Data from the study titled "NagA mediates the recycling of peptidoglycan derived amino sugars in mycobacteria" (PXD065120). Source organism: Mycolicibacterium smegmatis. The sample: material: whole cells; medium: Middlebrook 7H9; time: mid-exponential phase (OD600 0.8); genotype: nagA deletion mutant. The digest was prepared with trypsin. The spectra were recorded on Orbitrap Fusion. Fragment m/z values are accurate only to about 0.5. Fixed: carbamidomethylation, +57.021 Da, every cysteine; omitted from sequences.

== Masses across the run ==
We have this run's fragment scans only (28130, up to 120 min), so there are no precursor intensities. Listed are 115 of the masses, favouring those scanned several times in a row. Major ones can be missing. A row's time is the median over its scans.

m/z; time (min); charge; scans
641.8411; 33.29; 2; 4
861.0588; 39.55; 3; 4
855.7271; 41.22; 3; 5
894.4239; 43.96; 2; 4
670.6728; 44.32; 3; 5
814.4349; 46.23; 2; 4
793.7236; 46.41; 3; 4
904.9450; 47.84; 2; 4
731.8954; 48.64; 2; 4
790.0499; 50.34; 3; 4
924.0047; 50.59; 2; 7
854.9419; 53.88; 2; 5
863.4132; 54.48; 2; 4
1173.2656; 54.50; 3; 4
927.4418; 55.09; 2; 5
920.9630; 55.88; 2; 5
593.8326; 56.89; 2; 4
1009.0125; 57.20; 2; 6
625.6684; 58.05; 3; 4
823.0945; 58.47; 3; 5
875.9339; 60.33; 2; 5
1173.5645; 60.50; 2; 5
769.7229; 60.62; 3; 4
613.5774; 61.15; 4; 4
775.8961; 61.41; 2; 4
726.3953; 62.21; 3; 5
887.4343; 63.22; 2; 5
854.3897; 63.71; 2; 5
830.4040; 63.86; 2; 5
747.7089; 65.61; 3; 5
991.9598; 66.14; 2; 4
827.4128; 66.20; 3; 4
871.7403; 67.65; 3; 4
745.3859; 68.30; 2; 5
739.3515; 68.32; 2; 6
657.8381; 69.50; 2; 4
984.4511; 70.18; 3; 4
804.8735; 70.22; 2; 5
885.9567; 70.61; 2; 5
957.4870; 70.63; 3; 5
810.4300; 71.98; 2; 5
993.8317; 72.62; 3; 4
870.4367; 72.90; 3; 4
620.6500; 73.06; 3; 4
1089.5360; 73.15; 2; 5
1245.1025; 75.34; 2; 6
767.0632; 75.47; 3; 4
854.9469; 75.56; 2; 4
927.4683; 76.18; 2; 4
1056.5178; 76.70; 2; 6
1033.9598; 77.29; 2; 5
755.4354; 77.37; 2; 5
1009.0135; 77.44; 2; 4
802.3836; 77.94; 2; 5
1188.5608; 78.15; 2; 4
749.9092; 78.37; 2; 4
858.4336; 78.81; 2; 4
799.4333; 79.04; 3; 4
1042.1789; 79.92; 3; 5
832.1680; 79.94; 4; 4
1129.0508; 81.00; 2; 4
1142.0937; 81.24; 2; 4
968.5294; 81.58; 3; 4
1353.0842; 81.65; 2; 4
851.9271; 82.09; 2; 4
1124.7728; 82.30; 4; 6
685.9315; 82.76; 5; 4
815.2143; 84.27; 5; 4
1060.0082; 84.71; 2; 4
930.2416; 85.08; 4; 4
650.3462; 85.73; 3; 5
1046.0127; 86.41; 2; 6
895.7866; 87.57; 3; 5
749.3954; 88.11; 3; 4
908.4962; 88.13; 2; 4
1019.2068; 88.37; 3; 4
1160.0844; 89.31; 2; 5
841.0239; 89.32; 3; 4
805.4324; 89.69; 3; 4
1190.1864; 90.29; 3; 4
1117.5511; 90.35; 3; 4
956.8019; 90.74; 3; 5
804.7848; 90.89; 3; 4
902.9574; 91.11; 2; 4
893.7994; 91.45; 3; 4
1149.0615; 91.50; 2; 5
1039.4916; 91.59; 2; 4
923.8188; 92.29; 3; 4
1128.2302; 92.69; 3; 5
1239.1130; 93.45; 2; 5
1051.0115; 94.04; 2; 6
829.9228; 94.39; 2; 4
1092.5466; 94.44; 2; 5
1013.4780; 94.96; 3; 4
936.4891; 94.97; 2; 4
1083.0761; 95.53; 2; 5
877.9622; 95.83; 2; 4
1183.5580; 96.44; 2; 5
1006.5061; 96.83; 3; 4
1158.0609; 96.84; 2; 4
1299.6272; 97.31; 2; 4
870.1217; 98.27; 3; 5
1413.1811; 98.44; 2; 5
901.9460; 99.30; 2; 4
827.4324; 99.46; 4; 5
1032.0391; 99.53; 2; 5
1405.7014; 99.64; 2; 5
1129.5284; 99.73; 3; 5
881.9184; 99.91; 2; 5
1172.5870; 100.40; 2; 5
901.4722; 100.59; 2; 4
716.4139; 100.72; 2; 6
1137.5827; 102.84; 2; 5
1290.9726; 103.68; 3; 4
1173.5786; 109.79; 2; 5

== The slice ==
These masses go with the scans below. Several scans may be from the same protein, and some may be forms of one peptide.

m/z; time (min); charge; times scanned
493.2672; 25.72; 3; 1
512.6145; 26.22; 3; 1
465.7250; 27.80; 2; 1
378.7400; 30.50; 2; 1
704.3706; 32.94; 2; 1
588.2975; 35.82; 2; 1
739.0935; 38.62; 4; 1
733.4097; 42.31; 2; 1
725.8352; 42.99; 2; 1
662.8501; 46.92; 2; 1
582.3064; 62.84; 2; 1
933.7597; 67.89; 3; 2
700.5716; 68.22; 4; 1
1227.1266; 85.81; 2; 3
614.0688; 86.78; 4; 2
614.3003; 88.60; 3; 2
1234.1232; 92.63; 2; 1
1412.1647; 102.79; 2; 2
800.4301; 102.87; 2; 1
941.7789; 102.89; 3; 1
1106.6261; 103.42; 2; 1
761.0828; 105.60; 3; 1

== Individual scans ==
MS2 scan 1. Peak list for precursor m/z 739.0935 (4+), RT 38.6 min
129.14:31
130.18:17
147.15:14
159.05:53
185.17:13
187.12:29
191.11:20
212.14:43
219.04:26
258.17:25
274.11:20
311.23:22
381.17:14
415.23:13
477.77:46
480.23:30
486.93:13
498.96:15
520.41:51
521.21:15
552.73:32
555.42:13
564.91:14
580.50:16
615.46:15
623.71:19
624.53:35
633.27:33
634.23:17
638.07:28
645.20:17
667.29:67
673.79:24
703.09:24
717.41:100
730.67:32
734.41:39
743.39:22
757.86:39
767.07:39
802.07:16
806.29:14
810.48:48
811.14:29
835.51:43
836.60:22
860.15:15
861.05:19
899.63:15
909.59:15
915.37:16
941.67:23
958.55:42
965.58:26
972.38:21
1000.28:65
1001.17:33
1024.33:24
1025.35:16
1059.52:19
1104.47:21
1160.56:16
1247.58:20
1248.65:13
Candidate: ESRM(+15.99)SGECAPNVSVSVSTSHTTISGGGSR
Assignment confidence: 99%
From: Keratin, type II cytoskeletal 1 (KRT1, P04264, Homo sapiens) (or a close relative), a common contaminant
Fragment annotation:
ion	m/z
y6	520.41
y7	633.27
y8	734.41
y9	835.51
y10	972.38
y10(2+)	486.93
y11	1059.52
y12	1160.56
y13	1247.58
y13(2+)	624.53
y14(2+)	673.79
y15(2+)	717.41
y16(2+)	767.07
y17(2+)	810.48
y18(2+)	860.15
y20(2+)	965.58
b3(2+)	187.12
b9	1024.33
y5-H2O	415.23
b10-NH3	1104.47
y6 isotope	521.21
y7 isotope	634.23
y9 isotope	836.60
b9 isotope	1025.35
y13 isotope	1248.65

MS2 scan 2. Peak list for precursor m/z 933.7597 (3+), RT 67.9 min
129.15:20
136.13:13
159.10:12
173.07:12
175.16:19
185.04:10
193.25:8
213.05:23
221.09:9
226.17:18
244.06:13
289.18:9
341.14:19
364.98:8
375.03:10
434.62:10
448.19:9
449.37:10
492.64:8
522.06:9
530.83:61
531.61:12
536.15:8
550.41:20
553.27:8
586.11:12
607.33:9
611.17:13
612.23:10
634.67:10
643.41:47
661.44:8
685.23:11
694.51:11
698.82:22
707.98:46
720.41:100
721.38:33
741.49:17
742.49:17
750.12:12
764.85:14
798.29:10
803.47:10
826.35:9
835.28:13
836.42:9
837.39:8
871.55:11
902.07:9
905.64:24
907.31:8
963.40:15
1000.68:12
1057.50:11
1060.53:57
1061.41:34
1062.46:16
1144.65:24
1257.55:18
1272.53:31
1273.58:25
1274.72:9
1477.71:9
Candidate: KAEFAGHGWDADEIPDPQDPATFER
Assignment confidence: 99%
From: Malto-oligosyltrehalose trehalohydrolase (treZ, I7G8P5)
Fragment annotation:
ion	m/z
y1	175.16
y3(2+)	226.17
y6	720.41
y7	835.28
y8	963.40
y9	1060.53
y9(2+)	530.83
y11	1272.53
b7	741.49
b8	798.29
b10(2+)	550.41
b12(2+)	643.41
b13(2+)	707.98
b14(2+)	764.85
b13-H2O(2+)	698.82
immonium W	159.10
y6 isotope	721.38
y9 isotope	1061.41
y11 isotope	1273.58

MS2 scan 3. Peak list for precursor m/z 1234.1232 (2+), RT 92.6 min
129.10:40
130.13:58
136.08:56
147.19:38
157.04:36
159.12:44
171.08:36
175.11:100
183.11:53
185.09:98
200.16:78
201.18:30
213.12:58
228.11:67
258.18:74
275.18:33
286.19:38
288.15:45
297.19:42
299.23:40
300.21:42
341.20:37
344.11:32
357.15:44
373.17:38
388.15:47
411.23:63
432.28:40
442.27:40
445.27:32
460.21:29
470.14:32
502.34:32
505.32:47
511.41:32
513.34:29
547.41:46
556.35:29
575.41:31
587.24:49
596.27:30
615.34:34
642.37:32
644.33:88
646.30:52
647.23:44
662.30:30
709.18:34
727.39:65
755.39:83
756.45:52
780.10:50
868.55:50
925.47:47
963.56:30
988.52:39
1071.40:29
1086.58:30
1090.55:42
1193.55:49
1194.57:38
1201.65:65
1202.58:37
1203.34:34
Candidate: VIYELHIGTFTPEGTFDSAIEK
Assignment confidence: 90%
From: Malto-oligosyltrehalose trehalohydrolase (treZ, I7G8P5)
Fragment annotation:
ion	m/z
y1	147.19
y4	460.21
y5	547.41
y6	662.30
y11	1193.55
b2	213.12
b4	505.32
b6	755.39
b7	868.55
b8	925.47
y1-H2O	129.10
a2	185.09
immonium Y	136.08
b6 isotope	756.45
y11 isotope	1194.57

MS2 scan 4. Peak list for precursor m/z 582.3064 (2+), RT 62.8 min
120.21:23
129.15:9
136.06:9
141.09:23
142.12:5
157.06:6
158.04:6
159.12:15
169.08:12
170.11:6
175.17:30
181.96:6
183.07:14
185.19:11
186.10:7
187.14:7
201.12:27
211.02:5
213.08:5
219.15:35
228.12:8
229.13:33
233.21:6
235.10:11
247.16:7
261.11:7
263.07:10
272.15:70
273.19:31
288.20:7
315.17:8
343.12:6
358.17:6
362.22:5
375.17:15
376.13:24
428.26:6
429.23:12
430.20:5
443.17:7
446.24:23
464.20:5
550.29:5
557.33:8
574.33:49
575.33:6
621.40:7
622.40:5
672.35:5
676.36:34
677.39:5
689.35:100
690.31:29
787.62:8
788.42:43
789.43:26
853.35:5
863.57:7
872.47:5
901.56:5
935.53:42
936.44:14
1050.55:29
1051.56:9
Candidate: LDFVDQASLR
Assignment confidence: 99%
From: Large ribosomal subunit protein bL19 (rplS, A0QV42)
Fragment annotation:
ion	m/z
y1	175.17
y2	288.20
y3	375.17
y4	446.24
y5	574.33
y6	689.35
y7	788.42
y8	935.53
y9	1050.55
b2	229.13
b3	376.13
y1-H2O	157.06
y4-H2O	428.26
y4-NH3	429.23
y5-NH3	557.33
y6-NH3	672.35
b2-H2O	211.02
a2	201.12
immonium F	120.21
y5 isotope	575.33
y6 isotope	690.31
y8 isotope	936.44
y9 isotope	1051.56

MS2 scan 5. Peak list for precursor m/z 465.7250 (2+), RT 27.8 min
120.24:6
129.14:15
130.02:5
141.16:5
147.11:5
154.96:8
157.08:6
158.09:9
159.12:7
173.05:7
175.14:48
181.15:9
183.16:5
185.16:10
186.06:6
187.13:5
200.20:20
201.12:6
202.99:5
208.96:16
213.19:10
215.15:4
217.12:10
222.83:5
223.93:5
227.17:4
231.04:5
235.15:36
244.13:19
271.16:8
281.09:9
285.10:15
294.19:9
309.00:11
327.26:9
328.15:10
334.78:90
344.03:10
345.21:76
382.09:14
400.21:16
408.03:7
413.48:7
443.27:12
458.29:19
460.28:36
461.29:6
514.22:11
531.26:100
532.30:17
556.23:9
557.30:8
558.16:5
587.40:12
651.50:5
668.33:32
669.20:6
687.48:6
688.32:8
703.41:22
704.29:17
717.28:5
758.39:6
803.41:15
Candidate: DFHADGLR
Assignment confidence: 99%
From: Malto-oligosyltrehalose trehalohydrolase (treZ, I7G8P5)
Fragment annotation:
ion	m/z
y1	175.14
y3	345.21
y4	460.28
y5	531.26
y6	668.33
y6(2+)	334.78
b3	400.21
y1-H2O	157.08
y1-NH3	158.09
y2-NH3	271.16
y3-H2O	327.26
y3-NH3	328.15
y4-NH3	443.27
y5-NH3	514.22
b3-H2O	382.09
a2	235.15
y4 isotope	461.29
y5 isotope	532.30
y6 isotope	669.20

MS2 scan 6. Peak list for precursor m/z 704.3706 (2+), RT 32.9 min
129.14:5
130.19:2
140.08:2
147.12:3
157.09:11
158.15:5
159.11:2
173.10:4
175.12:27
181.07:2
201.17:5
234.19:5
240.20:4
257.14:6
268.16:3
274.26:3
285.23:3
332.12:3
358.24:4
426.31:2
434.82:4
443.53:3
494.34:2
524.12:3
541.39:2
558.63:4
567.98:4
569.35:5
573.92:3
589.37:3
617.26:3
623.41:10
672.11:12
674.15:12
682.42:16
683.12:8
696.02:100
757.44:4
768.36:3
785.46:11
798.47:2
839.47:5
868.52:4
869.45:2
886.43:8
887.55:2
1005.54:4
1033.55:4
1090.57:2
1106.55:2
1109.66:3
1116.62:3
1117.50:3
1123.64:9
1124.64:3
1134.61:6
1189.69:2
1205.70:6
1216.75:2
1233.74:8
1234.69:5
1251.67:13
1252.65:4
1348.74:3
Candidate: RQGGGISETFTVR
Assignment confidence: 99%
From: Large ribosomal subunit protein bL19 (rplS, A0QV42)
Fragment annotation:
ion	m/z
y1	175.12
y2	274.26
y5	623.41
y7	839.47
y11	1123.64
y12	1251.67
b2	285.23
b6	569.35
b8	785.46
b9	886.43
b10	1033.55
b11	1134.61
y1-H2O	157.09
y3-NH3	358.24
b2-NH3	268.16
b8-NH3	768.36
b9-H2O	868.52
b11-H2O	1116.62
a1	129.14
a6	541.39
a8	757.44
a10	1005.54
a12	1205.70
b9 isotope	887.55
y11 isotope	1124.64
y12 isotope	1252.65

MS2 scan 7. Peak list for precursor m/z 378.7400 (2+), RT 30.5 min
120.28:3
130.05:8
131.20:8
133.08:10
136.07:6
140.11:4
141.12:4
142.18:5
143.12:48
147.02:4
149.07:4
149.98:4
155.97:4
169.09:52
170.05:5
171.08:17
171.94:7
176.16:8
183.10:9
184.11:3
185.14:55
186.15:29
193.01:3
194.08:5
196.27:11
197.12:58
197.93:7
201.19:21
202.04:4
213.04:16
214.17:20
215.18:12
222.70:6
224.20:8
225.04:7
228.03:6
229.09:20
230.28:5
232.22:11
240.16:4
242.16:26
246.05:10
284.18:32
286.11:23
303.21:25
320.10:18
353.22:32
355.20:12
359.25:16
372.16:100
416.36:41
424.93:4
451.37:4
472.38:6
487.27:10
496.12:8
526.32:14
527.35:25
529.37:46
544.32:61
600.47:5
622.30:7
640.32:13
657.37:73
Candidate: VLQLAGR
Assignment confidence: 99%
From: Oxidoreductase (MSMEI_2458, I7G6S5)
Fragment annotation:
ion	m/z
y2	232.22
y3	303.21
y4	416.36
y5	544.32
y6	657.37
b2	213.04
y2-H2O	214.17
y3-NH3	286.11
y5-H2O	526.32
a2	185.14

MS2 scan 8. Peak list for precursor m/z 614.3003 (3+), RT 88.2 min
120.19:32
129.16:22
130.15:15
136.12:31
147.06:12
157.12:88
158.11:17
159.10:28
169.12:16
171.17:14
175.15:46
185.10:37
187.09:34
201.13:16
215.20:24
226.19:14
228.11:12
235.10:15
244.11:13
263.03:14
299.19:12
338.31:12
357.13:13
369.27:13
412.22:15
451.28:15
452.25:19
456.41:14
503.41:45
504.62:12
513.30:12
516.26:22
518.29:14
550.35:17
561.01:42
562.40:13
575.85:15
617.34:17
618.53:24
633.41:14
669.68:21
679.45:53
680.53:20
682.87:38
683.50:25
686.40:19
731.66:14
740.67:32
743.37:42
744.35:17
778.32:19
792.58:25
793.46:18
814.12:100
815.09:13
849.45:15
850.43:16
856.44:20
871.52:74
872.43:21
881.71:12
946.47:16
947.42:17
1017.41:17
Candidate: VDFDEDDRWIVLYR
Assignment confidence: 99%
From: Malto-oligosyltrehalose trehalohydrolase (treZ, I7G8P5)
Fragment annotation:
ion	m/z
y1	175.15
y2	338.31
y3	451.28
y3(2+)	226.19
y4	550.35
y6	849.45
y7(2+)	503.41
y8(2+)	561.01
y9(2+)	618.53
y10(2+)	682.87
y11(2+)	740.67
y12(2+)	814.12
y13(2+)	871.52
b2	215.20
y1-H2O	157.12
b12-H2O(2+)	743.37
a2	187.09
immonium F	120.19
immonium Y	136.12
immonium W	159.10

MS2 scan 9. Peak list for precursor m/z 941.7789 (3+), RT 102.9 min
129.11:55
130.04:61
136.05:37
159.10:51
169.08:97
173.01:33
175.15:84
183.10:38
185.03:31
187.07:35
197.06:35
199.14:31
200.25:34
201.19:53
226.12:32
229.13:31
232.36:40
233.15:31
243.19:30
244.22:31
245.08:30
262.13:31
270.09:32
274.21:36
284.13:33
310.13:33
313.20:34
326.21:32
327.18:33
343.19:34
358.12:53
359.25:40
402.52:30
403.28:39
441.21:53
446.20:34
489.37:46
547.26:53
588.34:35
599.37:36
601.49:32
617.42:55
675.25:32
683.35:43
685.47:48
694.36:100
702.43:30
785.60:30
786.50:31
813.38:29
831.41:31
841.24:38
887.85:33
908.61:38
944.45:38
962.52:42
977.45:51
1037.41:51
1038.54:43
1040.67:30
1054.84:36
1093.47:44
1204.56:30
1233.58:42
Candidate: FAPYLSAGSNPWGASINLSDADADEVR
Assignment confidence: 90%
From: Malto-oligosyltrehalose trehalohydrolase (treZ, I7G8P5)
Fragment annotation:
ion	m/z
y1	175.15
y2	274.21
y3	403.28
y9	977.45
y11	1204.56
y17(2+)	908.61
y20(2+)	1037.41
b13(2+)	675.25
immonium Y	136.05
immonium W	159.10

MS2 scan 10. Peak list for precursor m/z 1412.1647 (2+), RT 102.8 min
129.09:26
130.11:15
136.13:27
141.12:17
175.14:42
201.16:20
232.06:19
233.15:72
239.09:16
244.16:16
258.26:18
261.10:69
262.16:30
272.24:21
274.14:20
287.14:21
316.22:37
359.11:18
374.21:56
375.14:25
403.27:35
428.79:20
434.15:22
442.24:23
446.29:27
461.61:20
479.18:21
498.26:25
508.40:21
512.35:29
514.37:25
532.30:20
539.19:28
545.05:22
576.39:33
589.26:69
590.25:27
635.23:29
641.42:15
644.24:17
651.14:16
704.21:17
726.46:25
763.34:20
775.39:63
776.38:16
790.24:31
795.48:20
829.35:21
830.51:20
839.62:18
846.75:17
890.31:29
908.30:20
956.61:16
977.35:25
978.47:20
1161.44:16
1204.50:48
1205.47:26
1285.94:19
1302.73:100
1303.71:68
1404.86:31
Same neutral mass as scan 9, in a different charge state and at about the same time. The peaks in common include that scan's y1, y2, y3, y9 and y11.
Candidate: FAPYLSAGSNPWGASINLSDADADEVR
Assignment confidence: 99%
From: Malto-oligosyltrehalose trehalohydrolase (treZ, I7G8P5)
Fragment annotation:
ion	m/z
y1	175.14
y2	274.14
y3	403.27
y5	589.26
y6	704.21
y7	775.39
y8	890.31
y9	977.35
y11	1204.50
y13	1404.86
b3	316.22
b4	479.18
b2-H2O	201.16
immonium Y	136.13
y5 isotope	590.25
y7 isotope	776.38
y11 isotope	1205.47

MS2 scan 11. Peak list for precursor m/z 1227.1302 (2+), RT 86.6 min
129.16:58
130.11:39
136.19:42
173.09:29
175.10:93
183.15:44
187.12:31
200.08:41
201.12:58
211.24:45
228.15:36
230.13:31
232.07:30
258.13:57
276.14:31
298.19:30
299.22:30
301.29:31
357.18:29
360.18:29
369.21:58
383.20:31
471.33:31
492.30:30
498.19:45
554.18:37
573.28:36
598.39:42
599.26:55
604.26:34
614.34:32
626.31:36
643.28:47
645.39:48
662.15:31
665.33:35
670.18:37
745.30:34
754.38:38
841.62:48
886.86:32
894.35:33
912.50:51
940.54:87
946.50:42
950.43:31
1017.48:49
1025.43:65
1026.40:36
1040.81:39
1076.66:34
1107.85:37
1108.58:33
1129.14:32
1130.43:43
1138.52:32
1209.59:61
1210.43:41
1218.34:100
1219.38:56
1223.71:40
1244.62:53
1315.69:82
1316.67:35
Candidate: LGGSSSHQSALLANLATSLFEHGR
Assignment confidence: 99%
From: Large ribosomal subunit protein bL17 (rplQ, A0QSL9)
Fragment annotation:
ion	m/z
y1	175.10
y2	232.07
y3	369.21
y4	498.19
y5	645.39
y8	946.50
y9	1017.48
y10	1130.43
y11	1244.62
y12	1315.69
b3	228.15
b7	626.31
b8	754.38
b10	912.50
b11	1025.43
b12	1138.52
b13	1209.59
b10-H2O	894.35
a3	200.08
parent-H2O(2+)	1218.34
b11 isotope	1026.40
b13 isotope	1210.43
y12 isotope	1316.67

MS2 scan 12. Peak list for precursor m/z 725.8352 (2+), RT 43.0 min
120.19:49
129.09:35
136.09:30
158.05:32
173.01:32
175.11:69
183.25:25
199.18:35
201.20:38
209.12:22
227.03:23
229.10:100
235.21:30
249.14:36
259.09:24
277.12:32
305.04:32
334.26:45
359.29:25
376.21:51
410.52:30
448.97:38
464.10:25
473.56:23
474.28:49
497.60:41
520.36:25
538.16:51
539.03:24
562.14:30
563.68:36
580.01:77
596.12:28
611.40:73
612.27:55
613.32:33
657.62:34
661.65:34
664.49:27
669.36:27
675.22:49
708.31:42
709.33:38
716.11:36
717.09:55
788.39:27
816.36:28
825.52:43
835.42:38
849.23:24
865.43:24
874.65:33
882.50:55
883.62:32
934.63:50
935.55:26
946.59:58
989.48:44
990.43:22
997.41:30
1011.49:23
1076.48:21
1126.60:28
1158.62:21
Candidate: LDFEGTLHDM(+15.99)TR
Assignment confidence: 99%
From: Malto-oligosyltrehalose trehalohydrolase (treZ, I7G8P5)
Fragment annotation:
ion	m/z
y1	175.11
y4	538.16
y5	675.22
y6	788.39
y8	946.59
y11(2+)	669.36
b2	229.10
b3	376.21
b5	562.14
y2-NH3	259.09
a2	201.20
parent-H2O(2+)	717.09
immonium F	120.19
y4 isotope	539.03

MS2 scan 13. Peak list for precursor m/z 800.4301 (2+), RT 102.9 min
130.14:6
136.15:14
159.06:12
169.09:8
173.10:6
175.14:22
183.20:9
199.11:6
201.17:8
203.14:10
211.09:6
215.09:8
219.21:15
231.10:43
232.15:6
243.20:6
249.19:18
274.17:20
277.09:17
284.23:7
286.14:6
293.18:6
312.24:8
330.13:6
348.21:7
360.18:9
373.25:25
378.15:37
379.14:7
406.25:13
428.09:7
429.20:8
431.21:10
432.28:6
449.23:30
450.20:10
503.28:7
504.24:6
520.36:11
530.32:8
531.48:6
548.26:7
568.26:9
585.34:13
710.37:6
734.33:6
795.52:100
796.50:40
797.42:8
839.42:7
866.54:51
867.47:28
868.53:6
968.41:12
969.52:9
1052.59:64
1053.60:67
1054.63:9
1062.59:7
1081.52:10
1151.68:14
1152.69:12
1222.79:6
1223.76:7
Candidate: TEFAVWAPLPDVVR
Assignment confidence: 99%
From: Malto-oligosyltrehalose trehalohydrolase (treZ, I7G8P5)
Fragment annotation:
ion	m/z
y1	175.14
y2	274.17
y3	373.25
y5	585.34
y7	795.52
y8	866.54
y9	1052.59
y10	1151.68
y11	1222.79
b2	231.10
b3	378.15
b4	449.23
b5	548.26
b6	734.33
y5-NH3	568.26
b3-H2O	360.18
b4-H2O	431.21
b5-H2O	530.32
a2	203.14
a5	520.36
immonium W	159.06
b3 isotope	379.14
b4 isotope	450.20
y7 isotope	796.50
y8 isotope	867.47
y10 isotope	1152.69

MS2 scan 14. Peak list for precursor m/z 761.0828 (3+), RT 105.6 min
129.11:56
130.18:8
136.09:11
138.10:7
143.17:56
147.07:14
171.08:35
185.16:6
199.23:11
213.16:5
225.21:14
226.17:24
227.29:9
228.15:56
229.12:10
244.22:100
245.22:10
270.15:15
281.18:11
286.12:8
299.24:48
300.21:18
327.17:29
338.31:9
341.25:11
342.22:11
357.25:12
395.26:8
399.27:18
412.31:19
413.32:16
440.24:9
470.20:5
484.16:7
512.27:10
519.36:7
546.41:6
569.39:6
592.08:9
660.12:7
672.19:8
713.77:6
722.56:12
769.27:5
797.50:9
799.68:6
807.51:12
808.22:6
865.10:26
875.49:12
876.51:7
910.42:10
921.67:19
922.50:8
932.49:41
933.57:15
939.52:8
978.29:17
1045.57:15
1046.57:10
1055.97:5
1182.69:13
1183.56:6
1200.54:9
Candidate: GLGVLIDAVFNHLGPSGNYLPK
Assignment confidence: 99%
From: Malto-oligosyltrehalose trehalohydrolase (treZ, I7G8P5)
Fragment annotation:
ion	m/z
y1	147.07
y2	244.22
y3	357.25
y8	875.49
y9	932.49
y10	1045.57
y11	1182.69
y11(2+)	592.08
y13(2+)	722.56
y15(2+)	807.51
y16(2+)	865.10
y17(2+)	921.67
y18(2+)	978.29
y20(2+)	1055.97
b2	171.08
b3	228.15
b4	327.17
b5	440.24
y1-H2O	129.11
y2-H2O	226.17
a2	143.17
a4	299.24
a5	412.31
immonium Y	136.09
y8 isotope	876.51
y9 isotope	933.57
y10 isotope	1046.57
y11 isotope	1183.56

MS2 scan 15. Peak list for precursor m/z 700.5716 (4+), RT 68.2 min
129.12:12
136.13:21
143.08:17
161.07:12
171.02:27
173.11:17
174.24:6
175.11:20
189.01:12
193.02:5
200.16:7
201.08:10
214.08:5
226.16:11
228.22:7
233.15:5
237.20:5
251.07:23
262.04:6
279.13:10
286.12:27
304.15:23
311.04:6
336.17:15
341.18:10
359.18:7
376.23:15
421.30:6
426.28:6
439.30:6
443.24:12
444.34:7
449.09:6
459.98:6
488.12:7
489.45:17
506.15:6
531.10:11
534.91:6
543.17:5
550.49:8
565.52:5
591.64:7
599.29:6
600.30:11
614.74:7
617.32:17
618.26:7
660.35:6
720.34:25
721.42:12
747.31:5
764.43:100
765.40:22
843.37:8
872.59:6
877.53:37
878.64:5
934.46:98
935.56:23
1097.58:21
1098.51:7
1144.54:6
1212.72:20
Same neutral mass as scan 2, at another charge and at about the same time. The peaks in common include scan 2's b10(2+), b14(2+), y1, y3(2+) and y6.
Candidate: KAEFAGHGWDADEIPDPQDPATFER
Assignment confidence: 90%
From: Malto-oligosyltrehalose trehalohydrolase (treZ, I7G8P5)
Fragment annotation:
ion	m/z
y1	175.11
y2	304.15
y3(2+)	226.16
y6	720.34
b2	200.16
b10(2+)	550.49
b14(2+)	764.43
y2-H2O	286.12
y6 isotope	721.42

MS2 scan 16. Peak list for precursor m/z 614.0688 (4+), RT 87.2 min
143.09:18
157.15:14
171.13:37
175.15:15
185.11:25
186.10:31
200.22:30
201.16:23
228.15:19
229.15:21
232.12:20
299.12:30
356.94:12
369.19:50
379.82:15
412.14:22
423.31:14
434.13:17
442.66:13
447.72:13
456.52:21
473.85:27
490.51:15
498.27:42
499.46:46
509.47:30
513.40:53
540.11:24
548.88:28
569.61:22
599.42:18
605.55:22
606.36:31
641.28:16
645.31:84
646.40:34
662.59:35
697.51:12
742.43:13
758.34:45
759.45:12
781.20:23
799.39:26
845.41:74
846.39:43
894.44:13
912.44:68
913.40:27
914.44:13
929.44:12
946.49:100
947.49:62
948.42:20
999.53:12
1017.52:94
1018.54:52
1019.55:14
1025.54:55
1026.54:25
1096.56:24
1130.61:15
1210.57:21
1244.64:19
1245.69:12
The same neutral mass as scan 11, in a different charge state. Shared peaks include scan 11's y2, y3, y4, y5, y8, y9, y10 and y11.
Candidate: LGGSSSHQSALLANLATSLFEHGR
Assignment confidence: 99%
From: Large ribosomal subunit protein bL17 (rplQ, A0QSL9)
Fragment annotation:
ion	m/z
y1	175.15
y2	232.12
y3	369.19
y3(2+)	185.11
y4	498.27
y5	645.31
y6	758.34
y6(2+)	379.82
y7	845.41
y7(2+)	423.31
y8	946.49
y8(2+)	473.85
y9	1017.52
y9(2+)	509.47
y10	1130.61
y11	1244.64
b2	171.13
b3	228.15
b10	912.44
b11	1025.54
b11(2+)	513.40
b13(2+)	605.55
b14(2+)	662.59
y1-H2O	157.15
y8-NH3	929.44
y9-H2O	999.53
b10-H2O	894.44
a2	143.09
a3	200.22
y5 isotope	646.40
y6 isotope	759.45
y7 isotope	846.39
b10 isotope	913.40
y8 isotope	947.49
y9 isotope	1018.54
y11 isotope	1245.69

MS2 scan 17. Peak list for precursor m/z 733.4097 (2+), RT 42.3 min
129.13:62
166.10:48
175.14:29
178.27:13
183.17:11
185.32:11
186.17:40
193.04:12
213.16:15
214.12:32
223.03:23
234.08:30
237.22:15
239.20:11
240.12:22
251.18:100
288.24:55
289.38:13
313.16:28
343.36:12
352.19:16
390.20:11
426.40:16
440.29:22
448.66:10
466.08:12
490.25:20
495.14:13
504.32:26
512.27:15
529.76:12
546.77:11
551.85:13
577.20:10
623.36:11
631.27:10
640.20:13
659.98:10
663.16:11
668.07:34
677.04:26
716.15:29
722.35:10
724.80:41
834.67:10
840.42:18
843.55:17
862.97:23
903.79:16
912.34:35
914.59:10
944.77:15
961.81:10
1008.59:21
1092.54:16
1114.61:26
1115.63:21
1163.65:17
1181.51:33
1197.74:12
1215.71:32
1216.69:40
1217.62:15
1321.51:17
Candidate: LHTGTLVLNNDLR
Assignment confidence: 99%
From: Oxidoreductase (MSMEI_2458, I7G6S5)
Fragment annotation:
ion	m/z
y1	175.14
y2	288.24
y5	631.27
y7	843.55
y10	1114.61
y11	1215.71
y12(2+)	677.04
b2	251.18
b3	352.19
b6	623.36
b7	722.35
y12-H2O(2+)	668.07
parent-H2O(2+)	724.80
y10 isotope	1115.63

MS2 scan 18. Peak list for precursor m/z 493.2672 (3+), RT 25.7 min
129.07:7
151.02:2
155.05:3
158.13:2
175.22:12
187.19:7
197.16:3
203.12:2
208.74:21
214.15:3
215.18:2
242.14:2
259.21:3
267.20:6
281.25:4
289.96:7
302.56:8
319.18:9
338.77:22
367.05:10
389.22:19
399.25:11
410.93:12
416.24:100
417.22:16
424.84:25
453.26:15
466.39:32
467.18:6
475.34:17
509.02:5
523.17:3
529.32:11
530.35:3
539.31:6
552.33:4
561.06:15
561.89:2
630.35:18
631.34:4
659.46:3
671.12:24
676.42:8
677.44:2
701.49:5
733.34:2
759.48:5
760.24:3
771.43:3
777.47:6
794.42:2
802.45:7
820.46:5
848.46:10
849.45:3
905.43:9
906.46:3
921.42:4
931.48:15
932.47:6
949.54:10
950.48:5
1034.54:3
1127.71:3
Candidate: HGRPLDTATIPGSR
Assignment confidence: 99%
From: Malto-oligosyltrehalose trehalohydrolase (treZ, I7G8P5)
Fragment annotation:
ion	m/z
y1	175.22
y3	319.18
y4	416.24
y4(2+)	208.74
y5	529.32
y6	630.35
y7	701.49
y8	802.45
y11	1127.71
y13(2+)	671.12
b5(2+)	281.25
b6	676.42
b6(2+)	338.77
b7	777.47
b7(2+)	389.22
b8	848.46
b8(2+)	424.84
b9	949.54
b9(2+)	475.34
y1-NH3	158.13
y4-NH3	399.25
b9-H2O	931.48
b9-H2O(2+)	466.39
y4 isotope	417.22
y5 isotope	530.35
y6 isotope	631.34
b6 isotope	677.44
b8 isotope	849.45
b9 isotope	950.48

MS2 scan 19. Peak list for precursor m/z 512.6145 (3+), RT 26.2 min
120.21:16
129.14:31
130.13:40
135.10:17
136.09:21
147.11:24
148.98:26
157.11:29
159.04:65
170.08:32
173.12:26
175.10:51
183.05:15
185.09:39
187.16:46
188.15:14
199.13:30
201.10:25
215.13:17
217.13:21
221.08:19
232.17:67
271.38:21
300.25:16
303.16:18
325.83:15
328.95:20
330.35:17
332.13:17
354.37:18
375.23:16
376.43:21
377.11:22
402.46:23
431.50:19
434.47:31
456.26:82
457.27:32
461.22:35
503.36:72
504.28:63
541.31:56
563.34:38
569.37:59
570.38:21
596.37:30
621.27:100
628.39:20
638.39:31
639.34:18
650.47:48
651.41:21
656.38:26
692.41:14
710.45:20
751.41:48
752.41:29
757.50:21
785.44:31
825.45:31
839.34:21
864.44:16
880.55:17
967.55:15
Relative to scan 6, this peptide measures about 128.10 Da heavier. Recurring here: that scan's b8. Moved by the same mass: scan 6's y1 to 303.16 (y2 here), y2 to 402.46 (y3 here), y5 to 751.41 (y6 here), y7 to 967.55 (y8 here).
Candidate: RQGGGISETFTVRK
Assignment confidence: 99%
From: Large ribosomal subunit protein bL19 (rplS, A0QV42)
Fragment annotation:
ion	m/z
y1	147.11
y2	303.16
y3	402.46
y4	503.36
y5	650.47
y5(2+)	325.83
y6	751.41
y6(2+)	376.43
y7	880.55
y8	967.55
b5	456.26
b7	656.38
b7(2+)	328.95
b8	785.44
a1 or y1-H2O	129.14
b6 or y10(2+)	569.37
immonium F	120.21
b5 isotope	457.27
y5 isotope	651.41
y6 isotope	752.41

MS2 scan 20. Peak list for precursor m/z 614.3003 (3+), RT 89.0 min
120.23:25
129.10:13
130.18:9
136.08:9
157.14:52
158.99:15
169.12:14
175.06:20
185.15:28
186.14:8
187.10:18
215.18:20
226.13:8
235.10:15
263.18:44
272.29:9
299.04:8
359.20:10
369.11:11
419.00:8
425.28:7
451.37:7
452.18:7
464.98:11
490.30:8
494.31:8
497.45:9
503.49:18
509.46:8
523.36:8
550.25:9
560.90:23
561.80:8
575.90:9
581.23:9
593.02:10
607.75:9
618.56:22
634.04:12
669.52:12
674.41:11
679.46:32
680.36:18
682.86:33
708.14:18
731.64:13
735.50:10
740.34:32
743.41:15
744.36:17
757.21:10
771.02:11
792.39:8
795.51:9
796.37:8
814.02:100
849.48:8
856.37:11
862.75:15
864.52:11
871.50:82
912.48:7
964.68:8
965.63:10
Same precursor as scan 8. Recurring here: scan 8's y6, y7(2+), y8(2+), y9(2+), y10(2+), y11(2+), y12(2+) and y13(2+).
Candidate: VDFDEDDRWIVLYR
Assignment confidence: 99%
From: Malto-oligosyltrehalose trehalohydrolase (treZ, I7G8P5)
Fragment annotation:
ion	m/z
y1	175.06
y3	451.37
y3(2+)	226.13
y4	550.25
y6	849.48
y6(2+)	425.28
y7(2+)	503.49
y8(2+)	560.90
y9(2+)	618.56
y10(2+)	682.86
y11(2+)	740.34
y12(2+)	814.02
y13(2+)	871.50
b2	215.18
b7(2+)	419.00
y1-H2O	157.14
a2	187.10
immonium F	120.23
immonium Y	136.08
immonium W	158.99

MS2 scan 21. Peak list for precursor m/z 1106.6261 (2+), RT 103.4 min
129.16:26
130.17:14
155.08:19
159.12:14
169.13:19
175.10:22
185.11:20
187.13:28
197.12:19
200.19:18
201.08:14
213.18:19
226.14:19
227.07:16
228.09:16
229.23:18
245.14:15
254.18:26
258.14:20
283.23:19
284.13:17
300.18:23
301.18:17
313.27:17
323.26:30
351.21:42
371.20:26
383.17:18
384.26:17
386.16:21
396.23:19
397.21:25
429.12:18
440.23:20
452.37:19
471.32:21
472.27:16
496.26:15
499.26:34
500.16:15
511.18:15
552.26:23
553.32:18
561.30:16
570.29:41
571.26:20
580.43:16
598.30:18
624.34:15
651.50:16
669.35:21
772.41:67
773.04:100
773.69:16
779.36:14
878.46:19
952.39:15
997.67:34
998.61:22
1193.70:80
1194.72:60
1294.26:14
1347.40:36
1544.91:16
Candidate: GAAGELVAPPGVPVPLLIGGNGTR
Assignment confidence: 90%
From: Oxidoreductase (MSMEI_2458, I7G6S5)
Fragment annotation:
ion	m/z
y1	175.10
y6	561.30
y10	997.67
y12	1193.70
y16(2+)	772.41
b2	129.16
b3	200.19
b5	386.16
b6	499.26
b7	598.30
b8	669.35
y2-H2O	258.14
a4	229.23
a6	471.32
a7	570.29
b6 isotope	500.16
y10 isotope	998.61
y12 isotope	1194.72

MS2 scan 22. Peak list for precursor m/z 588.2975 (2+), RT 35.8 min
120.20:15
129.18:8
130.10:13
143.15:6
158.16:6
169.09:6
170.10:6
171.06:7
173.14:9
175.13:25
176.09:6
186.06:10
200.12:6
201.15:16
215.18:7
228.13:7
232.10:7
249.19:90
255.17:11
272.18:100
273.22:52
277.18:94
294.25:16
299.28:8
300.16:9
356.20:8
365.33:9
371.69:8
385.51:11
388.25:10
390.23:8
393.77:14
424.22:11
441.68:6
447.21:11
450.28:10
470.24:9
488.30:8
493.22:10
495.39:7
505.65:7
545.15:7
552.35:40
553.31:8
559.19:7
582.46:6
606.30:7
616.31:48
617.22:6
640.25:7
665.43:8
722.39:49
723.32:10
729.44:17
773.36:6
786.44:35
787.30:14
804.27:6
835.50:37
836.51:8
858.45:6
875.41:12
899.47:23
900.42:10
Candidate: FELGLGAGHM(+15.99)K
Assignment confidence: 99%
From: Oxidoreductase (MSMEI_2458, I7G6S5)
Fragment annotation:
ion	m/z
y2	294.25
y4	488.30
y5	559.19
y6	616.31
y7	729.44
y7(2+)	365.33
y8	786.44
y8(2+)	393.77
y9	899.47
y9(2+)	450.28
b2	277.18
b3	390.23
b4	447.21
y1-H2O	129.18
y1-NH3	130.10
y4-H2O	470.24
a2	249.19
y8 isotope	787.30
y9 isotope	900.42

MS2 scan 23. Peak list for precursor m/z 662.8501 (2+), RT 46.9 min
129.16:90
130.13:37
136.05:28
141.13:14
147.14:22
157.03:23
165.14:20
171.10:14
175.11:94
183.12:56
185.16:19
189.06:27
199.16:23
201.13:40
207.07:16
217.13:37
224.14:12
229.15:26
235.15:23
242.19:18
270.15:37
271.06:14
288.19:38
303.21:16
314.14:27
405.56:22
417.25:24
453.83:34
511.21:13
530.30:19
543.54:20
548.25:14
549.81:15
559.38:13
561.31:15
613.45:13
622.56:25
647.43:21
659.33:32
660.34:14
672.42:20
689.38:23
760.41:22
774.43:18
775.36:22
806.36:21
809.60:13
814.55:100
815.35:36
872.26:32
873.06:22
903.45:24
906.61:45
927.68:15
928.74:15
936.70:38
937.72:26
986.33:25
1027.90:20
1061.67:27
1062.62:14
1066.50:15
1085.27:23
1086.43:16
Candidate: ESAMPHLAEVIK
Assignment confidence: 99%
From: Oxidoreductase (MSMEI_2458, I7G6S5)
Fragment annotation:
ion	m/z
y1	147.14
y5	559.38
y6	672.42
y7	809.60
y7(2+)	405.56
y8	906.61
y8(2+)	453.83
b2	217.13
b3	288.19
y1-H2O	129.16
y2-H2O	242.19
b2-H2O	199.16
b3-H2O	270.15
a2	189.06

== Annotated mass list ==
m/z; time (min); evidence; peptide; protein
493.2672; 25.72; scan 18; HGRPLDTATIPGSR; treZ
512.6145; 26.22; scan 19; RQGGGISETFTVRK; rplS
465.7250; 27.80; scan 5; DFHADGLR; treZ
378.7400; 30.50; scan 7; VLQLAGR; Oxidoreductase (I7G6S5)
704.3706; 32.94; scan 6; RQGGGISETFTVR; rplS
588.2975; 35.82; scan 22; FELGLGAGHM(+15.99)K; Oxidoreductase (I7G6S5)
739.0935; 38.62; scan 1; ESRM(+15.99)SGECAPNVSVSVSTSHTTISGGGSR; KRT1 of Homo sapiens (or a close relative), a contaminant
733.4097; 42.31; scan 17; LHTGTLVLNNDLR; Oxidoreductase (I7G6S5)
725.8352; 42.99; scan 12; LDFEGTLHDM(+15.99)TR; treZ
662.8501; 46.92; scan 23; ESAMPHLAEVIK; Oxidoreductase (I7G6S5)
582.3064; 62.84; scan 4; LDFVDQASLR; rplS
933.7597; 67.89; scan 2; KAEFAGHGWDADEIPDPQDPATFER; treZ
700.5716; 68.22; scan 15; KAEFAGHGWDADEIPDPQDPATFER; treZ
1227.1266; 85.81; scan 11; LGGSSSHQSALLANLATSLFEHGR; rplQ
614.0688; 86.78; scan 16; LGGSSSHQSALLANLATSLFEHGR; rplQ
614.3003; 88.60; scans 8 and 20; VDFDEDDRWIVLYR; treZ
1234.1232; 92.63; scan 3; VIYELHIGTFTPEGTFDSAIEK; treZ
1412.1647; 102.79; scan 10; FAPYLSAGSNPWGASINLSDADADEVR; treZ
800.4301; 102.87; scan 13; TEFAVWAPLPDVVR; treZ
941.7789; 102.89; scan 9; FAPYLSAGSNPWGASINLSDADADEVR; treZ
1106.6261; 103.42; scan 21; GAAGELVAPPGVPVPLLIGGNGTR; Oxidoreductase (I7G6S5)
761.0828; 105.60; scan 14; GLGVLIDAVFNHLGPSGNYLPK; treZ

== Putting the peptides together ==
- Scans 2, 3, 5, 8, 9, 10, 12, 13, 14, 15, 18 and 20: 9 peptides of Malto-oligosyltrehalose trehalohydrolase (treZ, I7G8P5). These scans cover residues 2-27, 96-117, 174-222, 235-242, 355-368, 445-469 and 512-525 of its 583 residues.
- Scans 4, 6 and 19: 3 peptides of Large ribosomal subunit protein bL19 (rplS, A0QV42). These scans cover residues 4-13 and 49-62 of its 113 residues.
- Scans 7, 17, 21, 22 and 23: 5 peptides of Oxidoreductase (MSMEI_2458, I7G6S5). These scans cover residues 66-78, 98-108, 155-185 and 305-316 of its 319 residues.